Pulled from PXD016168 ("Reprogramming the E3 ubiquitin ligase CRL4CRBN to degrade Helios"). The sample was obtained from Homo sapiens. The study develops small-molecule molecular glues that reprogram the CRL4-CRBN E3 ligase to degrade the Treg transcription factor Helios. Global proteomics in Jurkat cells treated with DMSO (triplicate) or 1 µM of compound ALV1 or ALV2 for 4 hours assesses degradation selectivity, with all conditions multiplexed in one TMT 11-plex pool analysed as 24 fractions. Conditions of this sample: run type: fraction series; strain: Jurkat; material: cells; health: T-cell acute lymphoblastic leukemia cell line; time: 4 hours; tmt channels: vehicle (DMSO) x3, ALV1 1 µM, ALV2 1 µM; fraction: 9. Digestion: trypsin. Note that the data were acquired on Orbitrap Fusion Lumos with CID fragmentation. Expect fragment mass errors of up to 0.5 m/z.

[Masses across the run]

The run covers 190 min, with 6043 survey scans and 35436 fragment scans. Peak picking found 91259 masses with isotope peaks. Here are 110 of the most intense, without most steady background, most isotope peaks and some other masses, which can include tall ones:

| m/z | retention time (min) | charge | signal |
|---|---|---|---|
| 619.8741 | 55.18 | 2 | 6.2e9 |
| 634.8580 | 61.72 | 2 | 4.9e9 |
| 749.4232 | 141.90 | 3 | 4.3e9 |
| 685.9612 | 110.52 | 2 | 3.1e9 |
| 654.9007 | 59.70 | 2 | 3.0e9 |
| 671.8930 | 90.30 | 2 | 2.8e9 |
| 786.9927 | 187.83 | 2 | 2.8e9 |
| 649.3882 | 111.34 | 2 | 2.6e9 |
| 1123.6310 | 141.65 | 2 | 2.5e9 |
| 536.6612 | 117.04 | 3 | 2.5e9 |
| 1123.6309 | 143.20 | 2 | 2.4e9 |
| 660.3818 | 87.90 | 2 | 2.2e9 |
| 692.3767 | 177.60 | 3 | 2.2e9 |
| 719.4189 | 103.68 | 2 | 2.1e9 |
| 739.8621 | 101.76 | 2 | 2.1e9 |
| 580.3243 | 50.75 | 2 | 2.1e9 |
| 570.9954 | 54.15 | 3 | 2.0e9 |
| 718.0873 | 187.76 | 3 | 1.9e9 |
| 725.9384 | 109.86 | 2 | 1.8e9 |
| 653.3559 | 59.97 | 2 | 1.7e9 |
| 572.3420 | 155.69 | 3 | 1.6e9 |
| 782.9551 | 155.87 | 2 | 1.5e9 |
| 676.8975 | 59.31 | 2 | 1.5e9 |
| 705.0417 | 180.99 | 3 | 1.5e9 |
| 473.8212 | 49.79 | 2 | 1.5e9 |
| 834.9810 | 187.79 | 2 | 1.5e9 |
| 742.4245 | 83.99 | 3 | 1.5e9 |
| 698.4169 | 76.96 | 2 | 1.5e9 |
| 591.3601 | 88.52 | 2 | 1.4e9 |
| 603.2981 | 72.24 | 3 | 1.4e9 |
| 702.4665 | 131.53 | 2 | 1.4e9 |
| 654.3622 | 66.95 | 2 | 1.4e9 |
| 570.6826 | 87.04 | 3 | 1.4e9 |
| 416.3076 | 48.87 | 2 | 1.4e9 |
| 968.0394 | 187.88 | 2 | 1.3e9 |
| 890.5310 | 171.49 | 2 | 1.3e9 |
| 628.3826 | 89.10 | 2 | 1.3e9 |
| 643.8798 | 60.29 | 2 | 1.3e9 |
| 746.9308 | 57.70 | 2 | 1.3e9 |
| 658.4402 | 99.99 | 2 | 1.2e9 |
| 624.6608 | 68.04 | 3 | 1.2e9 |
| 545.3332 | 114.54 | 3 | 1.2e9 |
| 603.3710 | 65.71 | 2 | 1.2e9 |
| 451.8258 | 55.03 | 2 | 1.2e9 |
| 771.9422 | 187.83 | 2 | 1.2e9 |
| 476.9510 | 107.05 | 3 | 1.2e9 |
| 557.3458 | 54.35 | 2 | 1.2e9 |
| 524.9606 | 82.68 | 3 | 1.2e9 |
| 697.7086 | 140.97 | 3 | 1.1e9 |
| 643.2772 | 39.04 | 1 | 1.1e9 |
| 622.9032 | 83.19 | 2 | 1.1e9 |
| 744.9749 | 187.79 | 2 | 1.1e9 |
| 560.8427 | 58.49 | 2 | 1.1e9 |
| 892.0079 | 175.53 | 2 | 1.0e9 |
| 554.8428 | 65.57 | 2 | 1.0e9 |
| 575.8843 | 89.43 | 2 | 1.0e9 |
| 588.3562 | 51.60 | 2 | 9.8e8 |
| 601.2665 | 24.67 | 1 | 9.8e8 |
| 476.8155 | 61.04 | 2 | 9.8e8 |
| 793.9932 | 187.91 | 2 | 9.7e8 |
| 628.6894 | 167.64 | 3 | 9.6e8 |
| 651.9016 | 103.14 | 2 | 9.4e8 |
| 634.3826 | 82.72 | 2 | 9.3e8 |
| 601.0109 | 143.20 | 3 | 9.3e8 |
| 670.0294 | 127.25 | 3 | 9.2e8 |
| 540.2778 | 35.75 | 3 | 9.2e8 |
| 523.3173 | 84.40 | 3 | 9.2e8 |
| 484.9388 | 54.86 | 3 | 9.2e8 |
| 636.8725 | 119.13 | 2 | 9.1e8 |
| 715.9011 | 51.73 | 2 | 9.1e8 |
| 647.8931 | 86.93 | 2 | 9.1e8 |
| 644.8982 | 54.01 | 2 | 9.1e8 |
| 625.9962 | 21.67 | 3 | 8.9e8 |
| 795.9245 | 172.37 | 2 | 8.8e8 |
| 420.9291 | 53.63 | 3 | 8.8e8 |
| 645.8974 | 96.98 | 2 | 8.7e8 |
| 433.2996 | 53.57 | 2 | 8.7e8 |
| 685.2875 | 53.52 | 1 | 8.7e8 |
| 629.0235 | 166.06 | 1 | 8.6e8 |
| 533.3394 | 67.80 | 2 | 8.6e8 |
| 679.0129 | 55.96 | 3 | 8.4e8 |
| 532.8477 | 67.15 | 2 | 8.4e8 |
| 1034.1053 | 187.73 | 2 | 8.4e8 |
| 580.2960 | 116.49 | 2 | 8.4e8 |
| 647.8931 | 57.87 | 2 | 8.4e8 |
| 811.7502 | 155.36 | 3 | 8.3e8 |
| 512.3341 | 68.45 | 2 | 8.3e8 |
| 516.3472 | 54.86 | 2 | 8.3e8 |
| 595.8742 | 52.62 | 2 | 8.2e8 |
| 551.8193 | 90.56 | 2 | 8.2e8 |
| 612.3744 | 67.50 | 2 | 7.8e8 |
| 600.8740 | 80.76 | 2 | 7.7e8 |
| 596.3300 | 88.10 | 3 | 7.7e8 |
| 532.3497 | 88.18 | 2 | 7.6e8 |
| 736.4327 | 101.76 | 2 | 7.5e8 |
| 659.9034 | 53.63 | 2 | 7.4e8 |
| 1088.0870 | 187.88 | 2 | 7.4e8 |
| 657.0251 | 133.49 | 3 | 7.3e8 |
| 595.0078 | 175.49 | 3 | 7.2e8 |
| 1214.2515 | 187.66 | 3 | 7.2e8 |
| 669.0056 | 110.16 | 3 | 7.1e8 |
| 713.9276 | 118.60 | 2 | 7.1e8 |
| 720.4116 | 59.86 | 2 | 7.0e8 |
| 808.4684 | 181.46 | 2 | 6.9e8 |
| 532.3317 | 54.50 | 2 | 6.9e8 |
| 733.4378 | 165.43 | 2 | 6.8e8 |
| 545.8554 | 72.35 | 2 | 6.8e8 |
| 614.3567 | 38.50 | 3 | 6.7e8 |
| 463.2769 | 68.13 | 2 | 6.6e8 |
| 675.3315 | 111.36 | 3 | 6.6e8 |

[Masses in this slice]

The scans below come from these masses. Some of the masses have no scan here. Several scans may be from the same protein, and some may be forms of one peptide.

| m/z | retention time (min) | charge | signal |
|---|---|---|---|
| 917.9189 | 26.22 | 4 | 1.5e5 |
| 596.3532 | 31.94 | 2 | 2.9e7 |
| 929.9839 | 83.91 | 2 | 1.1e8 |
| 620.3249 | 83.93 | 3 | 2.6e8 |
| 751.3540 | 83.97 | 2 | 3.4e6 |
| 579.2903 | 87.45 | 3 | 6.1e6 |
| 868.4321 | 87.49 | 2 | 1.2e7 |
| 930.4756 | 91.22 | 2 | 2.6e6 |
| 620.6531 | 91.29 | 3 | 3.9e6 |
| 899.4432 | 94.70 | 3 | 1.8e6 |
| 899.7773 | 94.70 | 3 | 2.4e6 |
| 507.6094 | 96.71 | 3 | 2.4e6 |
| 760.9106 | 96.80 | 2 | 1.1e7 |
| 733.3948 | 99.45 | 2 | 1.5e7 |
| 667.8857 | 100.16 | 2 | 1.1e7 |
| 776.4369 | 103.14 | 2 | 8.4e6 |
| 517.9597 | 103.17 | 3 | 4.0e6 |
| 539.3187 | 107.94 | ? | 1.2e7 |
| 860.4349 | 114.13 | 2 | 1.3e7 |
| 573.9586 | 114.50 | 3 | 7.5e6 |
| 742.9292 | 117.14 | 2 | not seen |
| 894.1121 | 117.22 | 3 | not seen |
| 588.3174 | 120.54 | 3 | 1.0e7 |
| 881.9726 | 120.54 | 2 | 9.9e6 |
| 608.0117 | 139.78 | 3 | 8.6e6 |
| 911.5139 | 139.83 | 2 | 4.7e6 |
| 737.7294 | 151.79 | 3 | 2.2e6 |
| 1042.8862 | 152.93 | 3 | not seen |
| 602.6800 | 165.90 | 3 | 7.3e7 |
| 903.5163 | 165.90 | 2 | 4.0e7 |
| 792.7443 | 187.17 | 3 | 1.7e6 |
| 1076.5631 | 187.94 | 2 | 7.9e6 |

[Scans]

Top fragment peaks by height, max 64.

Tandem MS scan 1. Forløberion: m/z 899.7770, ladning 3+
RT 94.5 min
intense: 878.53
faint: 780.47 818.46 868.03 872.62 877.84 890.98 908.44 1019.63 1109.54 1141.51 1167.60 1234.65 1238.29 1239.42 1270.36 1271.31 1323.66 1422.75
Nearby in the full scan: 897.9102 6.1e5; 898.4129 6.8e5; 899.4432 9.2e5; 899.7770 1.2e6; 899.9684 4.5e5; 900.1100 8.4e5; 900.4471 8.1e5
Peak identities: -
Putative peptide: (+229.16)-WSSVEAVC(+57.02)GYGSQEALPM(+15.99)RPAR selected as M+1 [0.60]; or anything else [0.40]
Source protein: TAF6-like RNA polymerase II p300/CBP-associated factor-associated factor 65 kDa subunit 6L (TAF6L, Q9Y6J9), if the peptide is right

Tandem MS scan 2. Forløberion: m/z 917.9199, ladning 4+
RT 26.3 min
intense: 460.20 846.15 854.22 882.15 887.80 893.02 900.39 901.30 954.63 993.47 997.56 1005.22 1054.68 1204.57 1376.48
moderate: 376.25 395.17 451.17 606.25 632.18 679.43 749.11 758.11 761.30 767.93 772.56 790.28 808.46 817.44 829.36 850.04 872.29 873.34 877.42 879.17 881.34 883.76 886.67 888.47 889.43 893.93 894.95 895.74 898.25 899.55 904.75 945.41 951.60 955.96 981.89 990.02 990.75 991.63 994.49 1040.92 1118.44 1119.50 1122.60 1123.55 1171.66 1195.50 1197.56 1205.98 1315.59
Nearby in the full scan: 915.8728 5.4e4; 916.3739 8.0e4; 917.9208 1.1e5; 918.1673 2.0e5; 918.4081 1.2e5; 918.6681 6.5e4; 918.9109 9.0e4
Peak identities:
- 376.25: y1
- 679.43: y4
- 808.46: y5
- 993.47: y7
- 1122.60: y8
- 954.63: y16++
- 1054.68: y18++
- 817.44: b5
- 1195.50: b9
- 846.15: b13++
- 1118.44: b19++
- 1205.98: b21++
- 850.04: b22+++
- 893.02: b23+++
- 997.56: b26+++
- 951.60: b16-H2O++ or y25+++
- 990.02: y17++ or y26+++
- 994.49: y7 isotope
Putative peptide: (+229.16)-TIEEN(+0.98)SFGSQTHEAASNSDSSHEGQEESSK(+229.16) [0.90]
Source protein: Golgin subfamily A member 5 (GOLGA5, Q8TBA6)

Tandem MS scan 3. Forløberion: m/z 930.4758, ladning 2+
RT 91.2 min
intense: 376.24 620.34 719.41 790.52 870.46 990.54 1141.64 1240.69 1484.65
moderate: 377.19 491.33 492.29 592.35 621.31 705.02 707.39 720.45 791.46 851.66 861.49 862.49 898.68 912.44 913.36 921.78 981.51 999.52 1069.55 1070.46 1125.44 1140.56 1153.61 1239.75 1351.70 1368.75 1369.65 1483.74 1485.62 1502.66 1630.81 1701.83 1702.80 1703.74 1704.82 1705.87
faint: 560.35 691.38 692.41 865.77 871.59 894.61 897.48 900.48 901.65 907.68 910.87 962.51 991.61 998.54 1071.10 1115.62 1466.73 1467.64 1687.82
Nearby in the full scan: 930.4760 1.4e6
Peak identities:
- 376.24: y1
- 491.33: y2
- 620.34: y3
- 707.39: y4
- 870.46: y5
- 998.54: y6
- 1069.55: y7
- 1140.56: y8
- 1239.75: y9
- 1368.75: y10
- 1483.74: y11
- 492.29: b2
- 621.31: b3
- 720.45: b4
- 791.46: b5
- 862.49: b6
- 990.54: b7
- 1153.61: b8
- 1240.69: b9
- 1369.65: b10
- 1484.65: b11
- 981.51: y6-NH3
- 962.51: a7
- 1351.70: b10-H2O or y10-NH3
- 921.78: parent-H2O++
- 871.59: y5 isotope
- 991.61: b7 isotope
- 1485.62: b11 isotope
Putative peptide: (+229.16)-FN(+0.98)EVAAQYSEDK(+229.16) [0.99]
Source protein: Peptidyl-prolyl cis-trans isomerase NIMA-interacting 4 (PIN4, Q9Y237)

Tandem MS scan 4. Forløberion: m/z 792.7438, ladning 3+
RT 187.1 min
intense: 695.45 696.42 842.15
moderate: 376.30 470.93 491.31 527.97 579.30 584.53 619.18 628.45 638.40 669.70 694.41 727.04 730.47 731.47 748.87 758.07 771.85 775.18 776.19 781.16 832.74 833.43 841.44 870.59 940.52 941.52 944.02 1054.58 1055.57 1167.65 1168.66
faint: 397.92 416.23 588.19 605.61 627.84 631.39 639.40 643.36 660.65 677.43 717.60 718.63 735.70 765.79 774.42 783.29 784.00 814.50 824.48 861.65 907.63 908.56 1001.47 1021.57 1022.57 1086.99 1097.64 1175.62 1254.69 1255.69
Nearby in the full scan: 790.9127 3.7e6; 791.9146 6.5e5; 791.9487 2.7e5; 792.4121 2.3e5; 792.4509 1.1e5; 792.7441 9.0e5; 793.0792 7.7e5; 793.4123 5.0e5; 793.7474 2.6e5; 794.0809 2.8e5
Peak identities:
- 376.30: y1
- 491.31: y2
- 638.40: y3
- 695.45: y4
- 397.92: y5++
- 907.63: y6
- 1021.57: y7
- 605.61: y9++
- 842.15: y13++
- 579.30: b3
- 694.41: b4
- 841.44: b5
- 940.52: b6
- 470.93: b6++
- 1054.58: b7
- 527.97: b7++
- 1167.65: b8
- 584.53: b8++
- 1254.69: b9
- 627.84: b9++
- 677.43: y4-H2O
- 639.40: y3 isotope
- 696.42: y4 isotope
- 941.52: b6 isotope
- 1022.57: y7 isotope
- 1168.66: b8 isotope
Putative peptide: (+229.16)-DYADFVNLSTNLVGM(+15.99)DK(+229.16) [0.99]
Source protein: Conserved oligomeric Golgi complex subunit 2 (COG2, Q14746)

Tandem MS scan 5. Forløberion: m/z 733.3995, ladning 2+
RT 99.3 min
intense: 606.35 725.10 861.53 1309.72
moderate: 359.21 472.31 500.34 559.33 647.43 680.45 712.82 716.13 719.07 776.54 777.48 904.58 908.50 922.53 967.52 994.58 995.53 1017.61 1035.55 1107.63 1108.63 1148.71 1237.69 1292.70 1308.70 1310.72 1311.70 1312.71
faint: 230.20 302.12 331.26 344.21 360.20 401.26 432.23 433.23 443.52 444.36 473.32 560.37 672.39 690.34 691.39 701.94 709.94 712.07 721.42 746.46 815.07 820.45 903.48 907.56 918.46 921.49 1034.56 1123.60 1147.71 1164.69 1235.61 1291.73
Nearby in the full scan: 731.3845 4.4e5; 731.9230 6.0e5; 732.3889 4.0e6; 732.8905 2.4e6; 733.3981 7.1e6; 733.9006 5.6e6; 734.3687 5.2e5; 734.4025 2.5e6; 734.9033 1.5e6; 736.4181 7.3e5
Peak identities:
- 432.23: y4
- 776.54: y8
- 907.56: y9
- 994.58: y10
- 1107.63: y11
- 359.21: b1
- 472.31: b2
- 559.33: b3
- 690.34: b4
- 921.49: b7
- 1034.56: b8
- 1147.71: b9
- 1291.73: b11
- 302.12: y3-NH3
- 672.39: b4-H2O
- 903.48: b7-H2O
- 331.26: a1
- 444.36: a2
- 473.32: b2 isotope
Putative peptide: (+229.16)-ELSMGSSLLSGR [0.99]
Source protein: Leucine-rich repeat-containing protein 14 (LRRC14, Q15048)

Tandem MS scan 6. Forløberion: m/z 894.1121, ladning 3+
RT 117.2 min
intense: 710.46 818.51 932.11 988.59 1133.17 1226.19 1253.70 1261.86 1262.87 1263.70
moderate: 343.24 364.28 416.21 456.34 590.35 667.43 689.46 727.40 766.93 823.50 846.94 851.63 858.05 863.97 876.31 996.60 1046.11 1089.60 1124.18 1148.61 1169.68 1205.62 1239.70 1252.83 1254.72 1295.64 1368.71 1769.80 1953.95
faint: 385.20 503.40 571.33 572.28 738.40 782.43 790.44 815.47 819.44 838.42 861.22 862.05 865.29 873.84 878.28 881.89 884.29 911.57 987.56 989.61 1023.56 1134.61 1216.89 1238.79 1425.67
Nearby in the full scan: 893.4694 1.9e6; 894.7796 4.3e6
Peak identities:
- 343.24: y3
- 727.40: y6
- 364.28: y6++
- 911.57: y8
- 456.34: y8++
- 738.40: y13++
- 766.93: y14++
- 846.94: y15++
- 932.11: y17++
- 996.60: y18++
- 1046.11: y19++
- 1089.60: y20++
- 1133.17: y21++
- 416.21: b1
- 503.40: b2
- 590.35: b3
- 689.46: b4
- 818.51: b5
- 988.59: b7
- 1148.61: b8
- 1205.62: b9
- 1368.71: b10
- 1425.67: b11
- 1769.80: b14
- 1953.95: b16
- 1169.68: b19++
- 1253.70: b21++
- 710.46: y6-NH3
- 823.50: y7-NH3
- 1023.56: y9-NH3
- 1295.64: y12-NH3
- 987.56: y18-H2O++
- 1124.18: y21-H2O++
- 790.44: a5
- 819.44: b5 isotope
- 989.61: b7 isotope
Putative peptide: (+229.16)-WSSVEAVC(+57.02)GYGSQEALPMRPAR [0.99]
Source protein: TAF6-like RNA polymerase II p300/CBP-associated factor-associated factor 65 kDa subunit 6L (TAF6L, Q9Y6J9)

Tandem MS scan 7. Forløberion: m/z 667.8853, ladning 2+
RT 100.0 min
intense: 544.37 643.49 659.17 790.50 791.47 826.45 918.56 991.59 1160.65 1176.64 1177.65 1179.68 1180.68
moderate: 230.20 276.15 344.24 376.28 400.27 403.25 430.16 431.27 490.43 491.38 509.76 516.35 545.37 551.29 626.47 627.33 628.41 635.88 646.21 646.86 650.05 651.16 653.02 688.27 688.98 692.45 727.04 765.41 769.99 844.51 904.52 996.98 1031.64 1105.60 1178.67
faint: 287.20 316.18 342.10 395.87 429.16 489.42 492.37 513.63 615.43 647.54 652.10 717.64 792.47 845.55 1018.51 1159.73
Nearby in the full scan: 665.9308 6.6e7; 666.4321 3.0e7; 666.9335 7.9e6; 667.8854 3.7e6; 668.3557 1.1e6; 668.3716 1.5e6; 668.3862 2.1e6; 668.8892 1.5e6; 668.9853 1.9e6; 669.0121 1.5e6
Peak identities:
- 545.37: y4
- 692.45: y5
- 791.47: y6
- 904.52: y7
- 991.59: y8
- 344.24: b1
- 431.27: b2
- 544.37: b3
- 643.49: b4
- 790.50: b5
- 918.56: b6
- 1031.64: b7
- 1160.65: b8
- 287.20: y2-NH3
- 400.27: y3-NH3
- 626.47: b4-NH3
- 316.18: a1
- 403.25: a2
- 516.35: a3
- 615.43: a4
- 659.17: parent-H2O++
- 792.47: y6 isotope
Putative peptide: (+229.16)-NSLVFQLER [0.99]
Source protein: Golgin subfamily A member 5 (GOLGA5, Q8TBA6)

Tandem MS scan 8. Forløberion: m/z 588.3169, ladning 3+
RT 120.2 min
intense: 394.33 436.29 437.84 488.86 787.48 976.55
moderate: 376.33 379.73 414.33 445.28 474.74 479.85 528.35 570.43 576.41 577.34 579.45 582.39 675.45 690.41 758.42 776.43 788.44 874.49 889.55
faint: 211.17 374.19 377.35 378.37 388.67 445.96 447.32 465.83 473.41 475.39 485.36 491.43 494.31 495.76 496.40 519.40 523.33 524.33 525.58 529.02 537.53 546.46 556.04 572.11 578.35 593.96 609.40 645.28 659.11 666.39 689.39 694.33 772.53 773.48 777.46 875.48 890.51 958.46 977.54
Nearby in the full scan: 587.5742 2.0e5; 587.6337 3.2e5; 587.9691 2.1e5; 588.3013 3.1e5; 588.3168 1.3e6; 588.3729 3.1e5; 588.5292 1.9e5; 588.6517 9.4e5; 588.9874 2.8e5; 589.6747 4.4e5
Peak identities:
- 414.33: y4
- 577.34: y5
- 690.41: y6
- 787.48: y7
- 394.33: y7++
- 874.49: y8
- 437.84: y8++
- 494.31: y9++
- 576.41: b3
- 689.39: b4
- 776.43: b5
- 889.55: b6
- 445.28: b6++
- 976.55: b7
- 488.86: b7++
- 593.96: b9++
- 675.45: b10++
- 758.42: b5-H2O
- 479.85: b7-H2O++
- 528.35: b8-H2O++
- 582.39: parent-H2O+++
- 578.35: y5 isotope
- 777.46: b5 isotope
- 788.44: y7 isotope
- 875.48: y8 isotope
- 890.51: b6 isotope
- 977.54: b7 isotope
Putative peptide: (+229.16)-C(+57.02)ADLSLSPIYPAAR [0.99]
Source protein: DNA ligase 1 (LIG1, P18858)

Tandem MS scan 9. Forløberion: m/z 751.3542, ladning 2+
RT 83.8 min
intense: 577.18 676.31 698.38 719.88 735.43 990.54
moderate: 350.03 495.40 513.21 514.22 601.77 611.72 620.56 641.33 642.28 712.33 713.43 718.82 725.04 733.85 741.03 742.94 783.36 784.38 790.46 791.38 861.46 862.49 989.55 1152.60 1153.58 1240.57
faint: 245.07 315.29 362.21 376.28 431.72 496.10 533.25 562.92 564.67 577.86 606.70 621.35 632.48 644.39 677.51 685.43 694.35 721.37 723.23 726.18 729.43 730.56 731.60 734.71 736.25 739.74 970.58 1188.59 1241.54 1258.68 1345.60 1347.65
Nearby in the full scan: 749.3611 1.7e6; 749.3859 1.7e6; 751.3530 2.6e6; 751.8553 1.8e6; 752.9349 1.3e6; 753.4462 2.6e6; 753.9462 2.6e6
Peak identities:
- 350.03: y3
- 513.21: y4
- 641.33: y5
- 712.33: y6
- 783.36: y7
- 790.46: b5
- 861.46: b6
- 989.55: b7
- 1152.60: b8
- 245.07: y2-H2O
- 694.35: y6-H2O
- 514.22: y4 isotope
Putative peptide: (+229.16)-FNEVAAQYSED [0.99]
Source protein: Peptidyl-prolyl cis-trans isomerase NIMA-interacting 4 (PIN4, Q9Y237)

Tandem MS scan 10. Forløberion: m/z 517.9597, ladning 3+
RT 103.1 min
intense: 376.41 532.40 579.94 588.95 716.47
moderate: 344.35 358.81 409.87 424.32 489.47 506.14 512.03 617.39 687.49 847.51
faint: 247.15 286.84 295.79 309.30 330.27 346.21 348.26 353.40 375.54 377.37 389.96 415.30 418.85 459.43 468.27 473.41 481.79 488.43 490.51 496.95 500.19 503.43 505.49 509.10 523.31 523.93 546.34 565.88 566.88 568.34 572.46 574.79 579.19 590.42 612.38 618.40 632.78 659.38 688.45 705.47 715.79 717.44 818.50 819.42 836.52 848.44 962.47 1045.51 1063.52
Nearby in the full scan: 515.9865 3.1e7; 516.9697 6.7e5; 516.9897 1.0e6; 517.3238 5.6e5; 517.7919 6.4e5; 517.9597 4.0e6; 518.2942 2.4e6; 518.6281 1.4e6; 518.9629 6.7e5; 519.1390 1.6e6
Peak identities:
- 376.41: y1
- 489.47: y2
- 590.42: y3
- 295.79: y3++
- 705.47: y4
- 353.40: y4++
- 836.52: y5
- 418.85: y5++
- 612.38: y9++
- 546.34: b3
- 617.39: b4
- 716.47: b5
- 358.81: b5++
- 847.51: b6
- 424.32: b6++
- 962.47: b7
- 481.79: b7++
- 1063.52: b8
- 588.95: b9++
- 687.49: y4-H2O
- 818.50: y5-H2O
- 409.87: y5-H2O++
- 459.43: y6-H2O++
- 579.94: b9-H2O++
- 532.40: y8++ or b8++
- 512.03: parent-H2O+++
- 377.37: y1 isotope
- 490.51: y2 isotope
- 618.40: b4 isotope
- 717.44: b5 isotope
- 819.42: y5-H2O isotope
- 848.44: b6 isotope
Putative peptide: (+229.16)-VC(+57.02)GAVMDTLK(+229.16) [0.99]
Source protein: 5-aminolevulinate synthase, non-specific, mitochondrial (ALAS1, P13196)

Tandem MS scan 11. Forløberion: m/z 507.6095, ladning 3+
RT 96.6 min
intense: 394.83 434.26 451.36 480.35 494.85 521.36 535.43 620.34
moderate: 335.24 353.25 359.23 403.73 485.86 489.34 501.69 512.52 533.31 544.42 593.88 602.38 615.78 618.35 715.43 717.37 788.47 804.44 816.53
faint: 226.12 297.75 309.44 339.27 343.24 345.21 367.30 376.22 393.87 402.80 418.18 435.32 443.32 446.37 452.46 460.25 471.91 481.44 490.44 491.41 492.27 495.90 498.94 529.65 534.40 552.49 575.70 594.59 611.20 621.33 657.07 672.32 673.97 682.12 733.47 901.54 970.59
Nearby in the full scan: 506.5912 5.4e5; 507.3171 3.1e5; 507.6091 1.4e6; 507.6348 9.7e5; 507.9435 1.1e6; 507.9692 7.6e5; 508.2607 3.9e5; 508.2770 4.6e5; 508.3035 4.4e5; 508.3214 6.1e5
Peak identities:
- 335.24: y2
- 434.26: y3
- 533.31: y4
- 620.34: y5
- 733.47: y6
- 367.30: y6++
- 804.44: y7
- 402.80: y7++
- 359.23: b1
- 618.35: b3
- 717.37: b4
- 788.47: b5
- 394.83: b5++
- 901.54: b6
- 451.36: b6++
- 494.85: b7++
- 544.42: b8++
- 593.88: b9++
- 673.97: b10++
- 602.38: y5-H2O
- 715.43: y6-H2O
- 970.59: b7-H2O
- 485.86: b7-H2O++
- 535.43: b8-H2O++
- 435.32: y3 isotope
- 534.40: y4 isotope
- 621.33: y5 isotope
Putative peptide: (+229.16)-EC(+57.02)VVALSVVC(+57.02)R [0.99]
Source protein: Lysophosphatidylcholine acyltransferase 1 (LPCAT1, Q8NF37)

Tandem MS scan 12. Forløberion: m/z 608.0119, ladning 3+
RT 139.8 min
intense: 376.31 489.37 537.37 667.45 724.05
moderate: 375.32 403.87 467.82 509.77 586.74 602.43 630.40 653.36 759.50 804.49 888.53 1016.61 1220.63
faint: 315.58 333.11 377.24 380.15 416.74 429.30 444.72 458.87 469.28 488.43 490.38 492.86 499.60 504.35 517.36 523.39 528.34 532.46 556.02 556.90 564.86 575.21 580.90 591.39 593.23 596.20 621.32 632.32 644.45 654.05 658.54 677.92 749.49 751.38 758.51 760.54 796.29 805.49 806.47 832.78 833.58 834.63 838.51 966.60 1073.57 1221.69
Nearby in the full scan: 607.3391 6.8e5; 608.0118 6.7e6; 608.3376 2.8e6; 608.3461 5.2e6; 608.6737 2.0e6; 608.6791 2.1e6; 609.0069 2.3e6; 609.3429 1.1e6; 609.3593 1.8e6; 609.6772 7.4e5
Peak identities:
- 376.31: y1
- 489.37: y2
- 749.49: y4
- 375.32: y4++
- 806.47: y5
- 403.87: y5++
- 467.82: y6++
- 532.46: y7++
- 653.36: y9++
- 517.36: b2
- 630.40: b3
- 759.50: b4
- 888.53: b5
- 444.72: b5++
- 1016.61: b6
- 1073.57: b7
- 537.37: b7++
- 1220.63: b8
- 667.45: b9++
- 724.05: b10++
- 602.43: y3 or a3
- 377.24: y1 isotope
- 490.38: y2 isotope
- 760.54: b4 isotope
- 1221.69: b8 isotope
Putative peptide: (+229.16)-TWLEEQGM(+15.99)ILK(+229.16) [0.99]
Source protein: DNA ligase 1 (LIG1, P18858)

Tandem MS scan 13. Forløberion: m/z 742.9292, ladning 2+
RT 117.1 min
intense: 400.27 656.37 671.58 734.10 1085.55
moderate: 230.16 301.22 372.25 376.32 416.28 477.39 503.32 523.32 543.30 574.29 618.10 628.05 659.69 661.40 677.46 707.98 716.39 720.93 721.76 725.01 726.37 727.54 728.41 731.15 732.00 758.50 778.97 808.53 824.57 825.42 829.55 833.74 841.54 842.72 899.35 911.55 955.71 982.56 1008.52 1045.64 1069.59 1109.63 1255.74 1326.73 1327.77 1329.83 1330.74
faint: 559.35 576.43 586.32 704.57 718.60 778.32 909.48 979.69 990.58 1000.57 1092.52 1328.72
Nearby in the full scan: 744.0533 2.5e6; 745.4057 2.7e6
Peak identities:
- 376.32: y1
- 477.39: y2
- 576.43: y3
- 677.46: y4
- 824.57: y5
- 911.55: y6
- 982.56: y7
- 1069.59: y8
- 416.28: b1
- 503.32: b2
- 574.29: b3
- 661.40: b4
- 808.53: b5
- 909.48: b6
- 1008.52: b7
- 1109.63: b8
- 559.35: y3-NH3
- 990.58: b7-H2O
- 1092.52: b8-NH3
- 734.10: parent-H2O++
Putative peptide: (+229.16)-WSASFTVTK(+229.16) [0.99]
Source protein: Cochlin (COCH, O43405)

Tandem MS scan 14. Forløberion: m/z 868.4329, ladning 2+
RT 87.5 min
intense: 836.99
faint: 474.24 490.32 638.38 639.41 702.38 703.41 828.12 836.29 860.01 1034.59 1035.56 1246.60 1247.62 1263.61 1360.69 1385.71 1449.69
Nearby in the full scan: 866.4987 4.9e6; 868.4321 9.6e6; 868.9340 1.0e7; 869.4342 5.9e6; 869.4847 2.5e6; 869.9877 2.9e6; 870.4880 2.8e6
Peak identities:
- 474.24: y4
- 490.32: b2
- 702.38: b4
Putative peptide: (+229.16)-M(+15.99)LPDC(+57.02)LSAEGELR [0.90]
Source protein: Mitochondrial coenzyme A diphosphatase NUDT8 (NUDT8, Q8WV74)

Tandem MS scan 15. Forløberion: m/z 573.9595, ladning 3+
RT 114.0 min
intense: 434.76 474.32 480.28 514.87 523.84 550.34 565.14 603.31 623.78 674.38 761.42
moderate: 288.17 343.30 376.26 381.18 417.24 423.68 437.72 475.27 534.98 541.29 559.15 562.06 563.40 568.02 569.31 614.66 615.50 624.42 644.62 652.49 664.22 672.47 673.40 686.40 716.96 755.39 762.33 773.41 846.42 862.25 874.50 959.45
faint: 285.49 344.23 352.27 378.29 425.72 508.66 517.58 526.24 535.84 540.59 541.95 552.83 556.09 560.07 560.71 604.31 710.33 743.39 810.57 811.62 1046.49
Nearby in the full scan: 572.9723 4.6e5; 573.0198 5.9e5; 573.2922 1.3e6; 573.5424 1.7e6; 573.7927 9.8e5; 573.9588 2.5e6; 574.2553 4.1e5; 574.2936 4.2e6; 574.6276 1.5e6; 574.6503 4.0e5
Peak identities:
- 288.17: y2
- 417.24: y3
- 603.31: y5
- 674.38: y6
- 761.42: y7
- 381.18: y7++
- 874.50: y8
- 437.72: y8++
- 686.40: b4
- 846.42: b5
- 959.45: b6
- 480.28: b6++
- 1046.49: b7
- 523.84: b7++
- 652.49: b10++
- 716.96: b11++
- 773.41: b12++
- 743.39: y7-H2O
- 514.87: b7-H2O++
- 550.34: b8-H2O++
- 474.32: y4 or b2
- 623.78: y11++ or b9++
- 568.02: parent-H2O+++
- 604.31: y5 isotope
- 762.33: y7 isotope
Putative peptide: (+229.16)-MLPDC(+57.02)LSAEGELR [0.99]
Source protein: Mitochondrial coenzyme A diphosphatase NUDT8 (NUDT8, Q8WV74)

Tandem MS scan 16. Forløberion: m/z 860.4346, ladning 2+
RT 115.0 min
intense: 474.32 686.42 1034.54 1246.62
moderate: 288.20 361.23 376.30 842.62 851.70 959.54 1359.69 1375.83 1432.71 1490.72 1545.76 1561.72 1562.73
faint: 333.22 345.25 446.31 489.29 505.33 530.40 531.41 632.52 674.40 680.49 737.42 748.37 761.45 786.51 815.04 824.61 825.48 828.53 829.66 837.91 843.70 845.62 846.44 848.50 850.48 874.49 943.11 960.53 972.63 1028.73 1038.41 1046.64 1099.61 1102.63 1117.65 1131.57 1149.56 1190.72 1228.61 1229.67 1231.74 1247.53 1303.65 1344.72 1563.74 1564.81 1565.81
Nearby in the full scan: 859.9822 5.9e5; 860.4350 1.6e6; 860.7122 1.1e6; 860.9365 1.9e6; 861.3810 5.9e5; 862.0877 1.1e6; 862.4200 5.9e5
Same neutral mass as scan 15, in a different charge state. The peaks in common include scan 15's b4, b5, b6, b7, y2, y6, y7 and y8.
Peak identities:
- 288.20: y2
- 674.40: y6
- 761.45: y7
- 874.49: y8
- 1034.54: y9
- 1149.56: y10
- 1246.62: y11
- 1359.69: y12
- 680.49: y12++
- 361.23: b1
- 686.42: b4
- 846.44: b5
- 959.54: b6
- 1046.64: b7
- 1117.65: b8
- 1303.65: b10
- 1432.71: b11
- 1545.76: b12
- 1131.57: y10-H2O
- 828.53: b5-H2O
- 1099.61: b8-H2O
- 333.22: a1
- 446.31: a2
- 474.32: y4 or b2
- 851.70: parent-H2O++
- 829.66: b5-H2O isotope
- 960.53: b6 isotope
- 1247.53: y11 isotope
Putative peptide: (+229.16)-MLPDC(+57.02)LSAEGELR [0.99]
Source protein: Mitochondrial coenzyme A diphosphatase NUDT8 (NUDT8, Q8WV74)

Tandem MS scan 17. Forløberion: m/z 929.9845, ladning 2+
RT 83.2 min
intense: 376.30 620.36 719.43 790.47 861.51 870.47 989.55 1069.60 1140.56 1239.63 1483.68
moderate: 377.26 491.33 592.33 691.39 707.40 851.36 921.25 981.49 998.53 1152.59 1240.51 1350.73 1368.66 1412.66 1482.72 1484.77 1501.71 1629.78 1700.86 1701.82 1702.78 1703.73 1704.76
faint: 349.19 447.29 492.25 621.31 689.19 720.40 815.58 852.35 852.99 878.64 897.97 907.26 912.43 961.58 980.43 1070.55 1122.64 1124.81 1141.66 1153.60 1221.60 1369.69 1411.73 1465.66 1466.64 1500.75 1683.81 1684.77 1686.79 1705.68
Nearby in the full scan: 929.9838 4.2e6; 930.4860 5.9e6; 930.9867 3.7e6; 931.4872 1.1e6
Compared with scan 3, this peptide measures about 0.98 Da lighter. Recurring here: scan 3's y1, y4, y5, y6, y7, y8 and y9.
Peak identities:
- 376.30: y1
- 707.40: y4
- 870.47: y5
- 998.53: y6
- 1069.60: y7
- 1140.56: y8
- 1239.63: y9
- 1482.72: y11
- 377.26: b1
- 719.43: b4
- 790.47: b5
- 861.51: b6
- 989.55: b7
- 1152.59: b8
- 1483.68: b11
- 980.43: y6-H2O
- 981.49: y6-NH3
- 1122.64: y8-H2O
- 1466.64: b11-NH3
- 349.19: a1
- 592.33: a3
- 691.39: a4
- 961.58: a7
- 491.33: y2 or b2
- 620.36: y3 or b3
- 1350.73: y10-H2O or b10-H2O
- 1368.66: b10 or y10
- 921.25: parent-H2O++
- 720.40: b4 isotope
- 1070.55: y7 isotope
- 1141.66: y8 isotope
- 1153.60: b8 isotope
- 1240.51: y9 isotope
- 1484.77: b11 isotope
Putative peptide: (+229.16)-FNEVAAQYSEDK(+229.16) [0.99]
Source protein: Peptidyl-prolyl cis-trans isomerase NIMA-interacting 4 (PIN4, Q9Y237)

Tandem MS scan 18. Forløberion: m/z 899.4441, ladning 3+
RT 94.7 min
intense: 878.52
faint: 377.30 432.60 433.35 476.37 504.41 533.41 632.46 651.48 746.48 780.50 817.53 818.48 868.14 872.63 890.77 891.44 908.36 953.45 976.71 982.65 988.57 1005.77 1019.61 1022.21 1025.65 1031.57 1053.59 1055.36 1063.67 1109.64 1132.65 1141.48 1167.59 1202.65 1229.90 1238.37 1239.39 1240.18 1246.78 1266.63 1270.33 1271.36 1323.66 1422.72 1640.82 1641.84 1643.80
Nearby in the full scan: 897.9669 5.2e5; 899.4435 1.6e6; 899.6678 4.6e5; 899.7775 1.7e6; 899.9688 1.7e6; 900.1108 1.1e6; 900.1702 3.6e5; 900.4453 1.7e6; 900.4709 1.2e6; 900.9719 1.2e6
Peak identities:
- 1141.48: y21++
- 1167.59: y10-NH3
Putative peptide: (+229.16)-WSSVEAVC(+57.02)GYGSQEALPM(+15.99)RPAR [0.90]
Source protein: TAF6-like RNA polymerase II p300/CBP-associated factor-associated factor 65 kDa subunit 6L (TAF6L, Q9Y6J9)

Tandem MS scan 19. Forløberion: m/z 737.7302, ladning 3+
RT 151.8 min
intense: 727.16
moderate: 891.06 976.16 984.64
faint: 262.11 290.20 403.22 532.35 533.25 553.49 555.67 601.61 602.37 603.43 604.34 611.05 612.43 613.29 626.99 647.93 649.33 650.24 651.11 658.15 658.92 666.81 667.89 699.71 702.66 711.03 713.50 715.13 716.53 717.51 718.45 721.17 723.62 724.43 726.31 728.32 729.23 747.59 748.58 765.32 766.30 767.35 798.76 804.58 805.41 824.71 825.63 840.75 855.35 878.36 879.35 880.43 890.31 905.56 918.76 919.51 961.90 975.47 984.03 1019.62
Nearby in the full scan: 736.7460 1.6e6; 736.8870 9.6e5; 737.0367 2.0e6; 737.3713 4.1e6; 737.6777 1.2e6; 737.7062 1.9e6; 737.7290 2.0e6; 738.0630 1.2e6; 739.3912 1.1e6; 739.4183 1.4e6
Peak identities: -
Putative peptide: no reliable match

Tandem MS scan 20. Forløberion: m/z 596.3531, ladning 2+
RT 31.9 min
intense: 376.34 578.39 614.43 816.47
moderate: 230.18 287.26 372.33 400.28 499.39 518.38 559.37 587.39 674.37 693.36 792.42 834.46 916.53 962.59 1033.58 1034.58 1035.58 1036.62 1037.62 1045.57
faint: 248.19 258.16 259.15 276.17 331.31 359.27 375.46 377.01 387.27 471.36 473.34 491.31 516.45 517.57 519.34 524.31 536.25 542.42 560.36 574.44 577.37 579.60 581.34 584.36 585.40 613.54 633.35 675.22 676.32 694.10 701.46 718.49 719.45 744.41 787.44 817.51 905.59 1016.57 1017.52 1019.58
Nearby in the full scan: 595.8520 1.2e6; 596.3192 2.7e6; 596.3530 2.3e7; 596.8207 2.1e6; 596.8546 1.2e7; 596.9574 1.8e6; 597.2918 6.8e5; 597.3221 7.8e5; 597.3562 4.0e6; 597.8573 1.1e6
Peak identities:
- 376.34: y1
- 491.31: y2
- 578.39: y3
- 693.36: y4
- 792.42: y5
- 905.59: y6
- 287.26: b1
- 400.28: b2
- 499.39: b3
- 614.43: b4
- 701.46: b5
- 816.47: b6
- 359.27: y1-NH3
- 473.34: y2-H2O
- 372.33: a2
- 471.36: a3
- 587.39: parent-H2O++
- 817.51: b6 isotope
Putative peptide: (+229.16)-GLVDSDK(+229.16) [0.99]
Source protein: DNA ligase 1 (LIG1, P18858)

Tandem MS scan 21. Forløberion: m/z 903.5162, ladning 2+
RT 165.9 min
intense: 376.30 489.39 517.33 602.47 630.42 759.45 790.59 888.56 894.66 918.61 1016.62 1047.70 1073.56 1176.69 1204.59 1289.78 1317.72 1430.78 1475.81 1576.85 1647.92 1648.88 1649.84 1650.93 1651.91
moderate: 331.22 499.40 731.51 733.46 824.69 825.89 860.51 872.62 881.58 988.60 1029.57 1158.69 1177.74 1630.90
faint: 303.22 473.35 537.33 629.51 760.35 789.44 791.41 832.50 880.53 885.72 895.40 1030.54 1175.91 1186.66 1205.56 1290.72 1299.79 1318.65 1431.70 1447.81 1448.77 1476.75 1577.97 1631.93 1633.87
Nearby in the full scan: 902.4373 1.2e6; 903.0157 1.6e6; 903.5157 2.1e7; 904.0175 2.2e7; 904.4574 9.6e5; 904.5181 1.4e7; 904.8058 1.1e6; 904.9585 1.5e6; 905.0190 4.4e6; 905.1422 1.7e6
Relative to scan 12, the neutral mass is about 16.00 Da lighter. Recurring here: scan 12's b2, b3, b4, b5, b6, b7, y1 and y2. Moved by the same mass: scan 12's b8 to 1204.59, y4 to 733.46, y5 to 790.59.
Peak identities:
- 376.30: y1
- 489.39: y2
- 602.47: y3
- 733.46: y4
- 790.59: y5
- 918.61: y6
- 1047.70: y7
- 1176.69: y8
- 1289.78: y9
- 1475.81: y10
- 331.22: b1
- 517.33: b2
- 630.42: b3
- 759.45: b4
- 888.56: b5
- 1016.62: b6
- 1073.56: b7
- 1204.59: b8
- 1317.72: b9
- 1430.78: b10
- 1029.57: y7-H2O
- 1158.69: y8-H2O
- 499.40: b2-H2O
- 1186.66: b8-H2O
- 1299.79: b9-H2O
- 303.22: a1
- 731.51: a4
- 860.51: a5
- 988.60: a6
- 894.66: parent-H2O++
- 760.35: b4 isotope
- 791.41: y5 isotope
- 1177.74: y8 isotope
- 1205.56: b8 isotope
- 1290.72: y9 isotope
- 1318.65: b9 isotope
- 1431.70: b10 isotope
- 1476.75: y10 isotope
Putative peptide: (+229.16)-TWLEEQGMILK(+229.16) [0.99]
Source protein: DNA ligase 1 (LIG1, P18858)

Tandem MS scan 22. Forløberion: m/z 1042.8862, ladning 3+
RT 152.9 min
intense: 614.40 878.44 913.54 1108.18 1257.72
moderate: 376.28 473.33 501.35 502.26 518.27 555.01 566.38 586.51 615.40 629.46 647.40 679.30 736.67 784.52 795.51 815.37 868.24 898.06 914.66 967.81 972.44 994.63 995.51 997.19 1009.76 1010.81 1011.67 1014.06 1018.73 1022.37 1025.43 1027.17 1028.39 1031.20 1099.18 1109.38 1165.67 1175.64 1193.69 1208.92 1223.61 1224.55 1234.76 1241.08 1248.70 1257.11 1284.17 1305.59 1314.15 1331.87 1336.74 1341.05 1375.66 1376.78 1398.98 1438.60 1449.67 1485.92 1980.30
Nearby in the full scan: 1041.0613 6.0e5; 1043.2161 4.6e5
Peak identities:
- 376.28: y1
- 518.27: y3
- 647.40: y4
- 784.52: y5
- 994.63: y7
- 555.01: y8++
- 1223.61: y9
- 1336.74: y10
- 1208.92: y20++
- 1257.11: y21++
- 1314.15: y22++
- 1398.98: y24++
- 501.35: b3
- 614.40: b4
- 913.54: b7
- 1175.64: b9
- 1375.66: b11
- 1241.08: b21++
- 1341.05: b23++
- 629.46: y4-H2O
- 1331.87: b23-H2O++
- 473.33: a3
- 502.26: b3 isotope
- 615.40: b4 isotope
- 914.66: b7 isotope
- 995.51: y7 isotope
- 1224.55: y9 isotope
Putative peptide: (+229.16)-TGLIPSN(+0.98)YVAEQAESIDNPLHEAAK(+229.16) [0.95]
Source protein: Osteoclast-stimulating factor 1 (OSTF1, Q92882)

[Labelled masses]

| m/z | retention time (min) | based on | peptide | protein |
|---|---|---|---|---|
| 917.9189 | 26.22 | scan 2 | (+229.16)-TIEEN(+0.98)SFGSQTHEAASNSDSSHEGQEESSK(+229.16) | GOLGA5 |
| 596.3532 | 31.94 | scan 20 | (+229.16)-GLVDSDK(+229.16) | LIG1 |
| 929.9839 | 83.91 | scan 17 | (+229.16)-FNEVAAQYSEDK(+229.16) | PIN4 |
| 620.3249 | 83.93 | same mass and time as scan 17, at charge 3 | (+229.16)-FNEVAAQYSEDK(+229.16) | PIN4 |
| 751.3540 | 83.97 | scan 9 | (+229.16)-FNEVAAQYSED | PIN4 |
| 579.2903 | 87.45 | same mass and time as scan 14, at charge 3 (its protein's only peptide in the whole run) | (+229.16)-M(+15.99)LPDC(+57.02)LSAEGELR | NUDT8 (rests on one peptide) |
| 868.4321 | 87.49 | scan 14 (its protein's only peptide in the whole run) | (+229.16)-M(+15.99)LPDC(+57.02)LSAEGELR | NUDT8 (rests on one peptide) |
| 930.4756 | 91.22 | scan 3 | (+229.16)-FN(+0.98)EVAAQYSEDK(+229.16) | PIN4 |
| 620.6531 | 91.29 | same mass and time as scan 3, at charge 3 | (+229.16)-FN(+0.98)EVAAQYSEDK(+229.16) | PIN4 |
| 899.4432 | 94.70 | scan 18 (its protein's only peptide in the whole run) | (+229.16)-WSSVEAVC(+57.02)GYGSQEALPM(+15.99)RPAR | TAF6L (rests on one peptide) |
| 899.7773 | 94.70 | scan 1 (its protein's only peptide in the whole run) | (+229.16)-WSSVEAVC(+57.02)GYGSQEALPM(+15.99)RPAR selected as M+1 (uncertain) | TAF6L, if the peptide is right (rests on one peptide) |
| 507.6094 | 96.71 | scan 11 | (+229.16)-EC(+57.02)VVALSVVC(+57.02)R | LPCAT1 |
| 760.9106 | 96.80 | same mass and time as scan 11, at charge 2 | (+229.16)-EC(+57.02)VVALSVVC(+57.02)R | LPCAT1 |
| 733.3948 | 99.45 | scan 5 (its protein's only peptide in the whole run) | (+229.16)-ELSMGSSLLSGR | LRRC14 (rests on one peptide) |
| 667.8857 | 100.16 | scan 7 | (+229.16)-NSLVFQLER | GOLGA5 |
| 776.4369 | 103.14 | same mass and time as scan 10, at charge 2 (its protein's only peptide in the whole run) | (+229.16)-VC(+57.02)GAVMDTLK(+229.16) | ALAS1 (rests on one peptide) |
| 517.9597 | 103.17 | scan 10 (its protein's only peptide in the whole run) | (+229.16)-VC(+57.02)GAVMDTLK(+229.16) | ALAS1 (rests on one peptide) |
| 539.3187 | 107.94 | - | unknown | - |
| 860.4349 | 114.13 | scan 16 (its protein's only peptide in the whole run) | (+229.16)-MLPDC(+57.02)LSAEGELR | NUDT8 (rests on one peptide) |
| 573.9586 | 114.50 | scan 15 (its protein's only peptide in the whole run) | (+229.16)-MLPDC(+57.02)LSAEGELR | NUDT8 (rests on one peptide) |
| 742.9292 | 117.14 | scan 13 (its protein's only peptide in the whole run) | (+229.16)-WSASFTVTK(+229.16) | COCH (rests on one peptide) |
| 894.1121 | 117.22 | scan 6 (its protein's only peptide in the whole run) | (+229.16)-WSSVEAVC(+57.02)GYGSQEALPMRPAR | TAF6L (rests on one peptide) |
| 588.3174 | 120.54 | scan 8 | (+229.16)-C(+57.02)ADLSLSPIYPAAR | LIG1 |
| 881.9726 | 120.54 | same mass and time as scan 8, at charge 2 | (+229.16)-C(+57.02)ADLSLSPIYPAAR | LIG1 |
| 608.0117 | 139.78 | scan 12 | (+229.16)-TWLEEQGM(+15.99)ILK(+229.16) | LIG1 |
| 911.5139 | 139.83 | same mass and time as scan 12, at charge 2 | (+229.16)-TWLEEQGM(+15.99)ILK(+229.16) | LIG1 |
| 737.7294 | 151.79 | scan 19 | unknown | - |
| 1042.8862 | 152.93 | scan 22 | (+229.16)-TGLIPSN(+0.98)YVAEQAESIDNPLHEAAK(+229.16) | OSTF1 |
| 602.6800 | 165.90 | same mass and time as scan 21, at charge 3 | (+229.16)-TWLEEQGMILK(+229.16) | LIG1 |
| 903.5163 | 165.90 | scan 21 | (+229.16)-TWLEEQGMILK(+229.16) | LIG1 |
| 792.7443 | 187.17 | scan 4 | (+229.16)-DYADFVNLSTNLVGM(+15.99)DK(+229.16) | COG2 |
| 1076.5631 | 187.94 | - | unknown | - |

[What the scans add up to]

- Scans 2 and 7: 2 peptides of Golgin subfamily A member 5 (GOLGA5, Q8TBA6). These scans cover residues 170-199 and 613-621 of its 731 residues.
- Scans 3, 9 and 17: 2 peptides of Peptidyl-prolyl cis-trans isomerase NIMA-interacting 4 (PIN4, Q9Y237). These scans cover residues 64-75 of its 131 residues.
- Scans 8, 12, 20 and 21: 3 peptides of DNA ligase 1 (LIG1, P18858). These scans cover residues 494-504 and 846-866 of its 919 residues.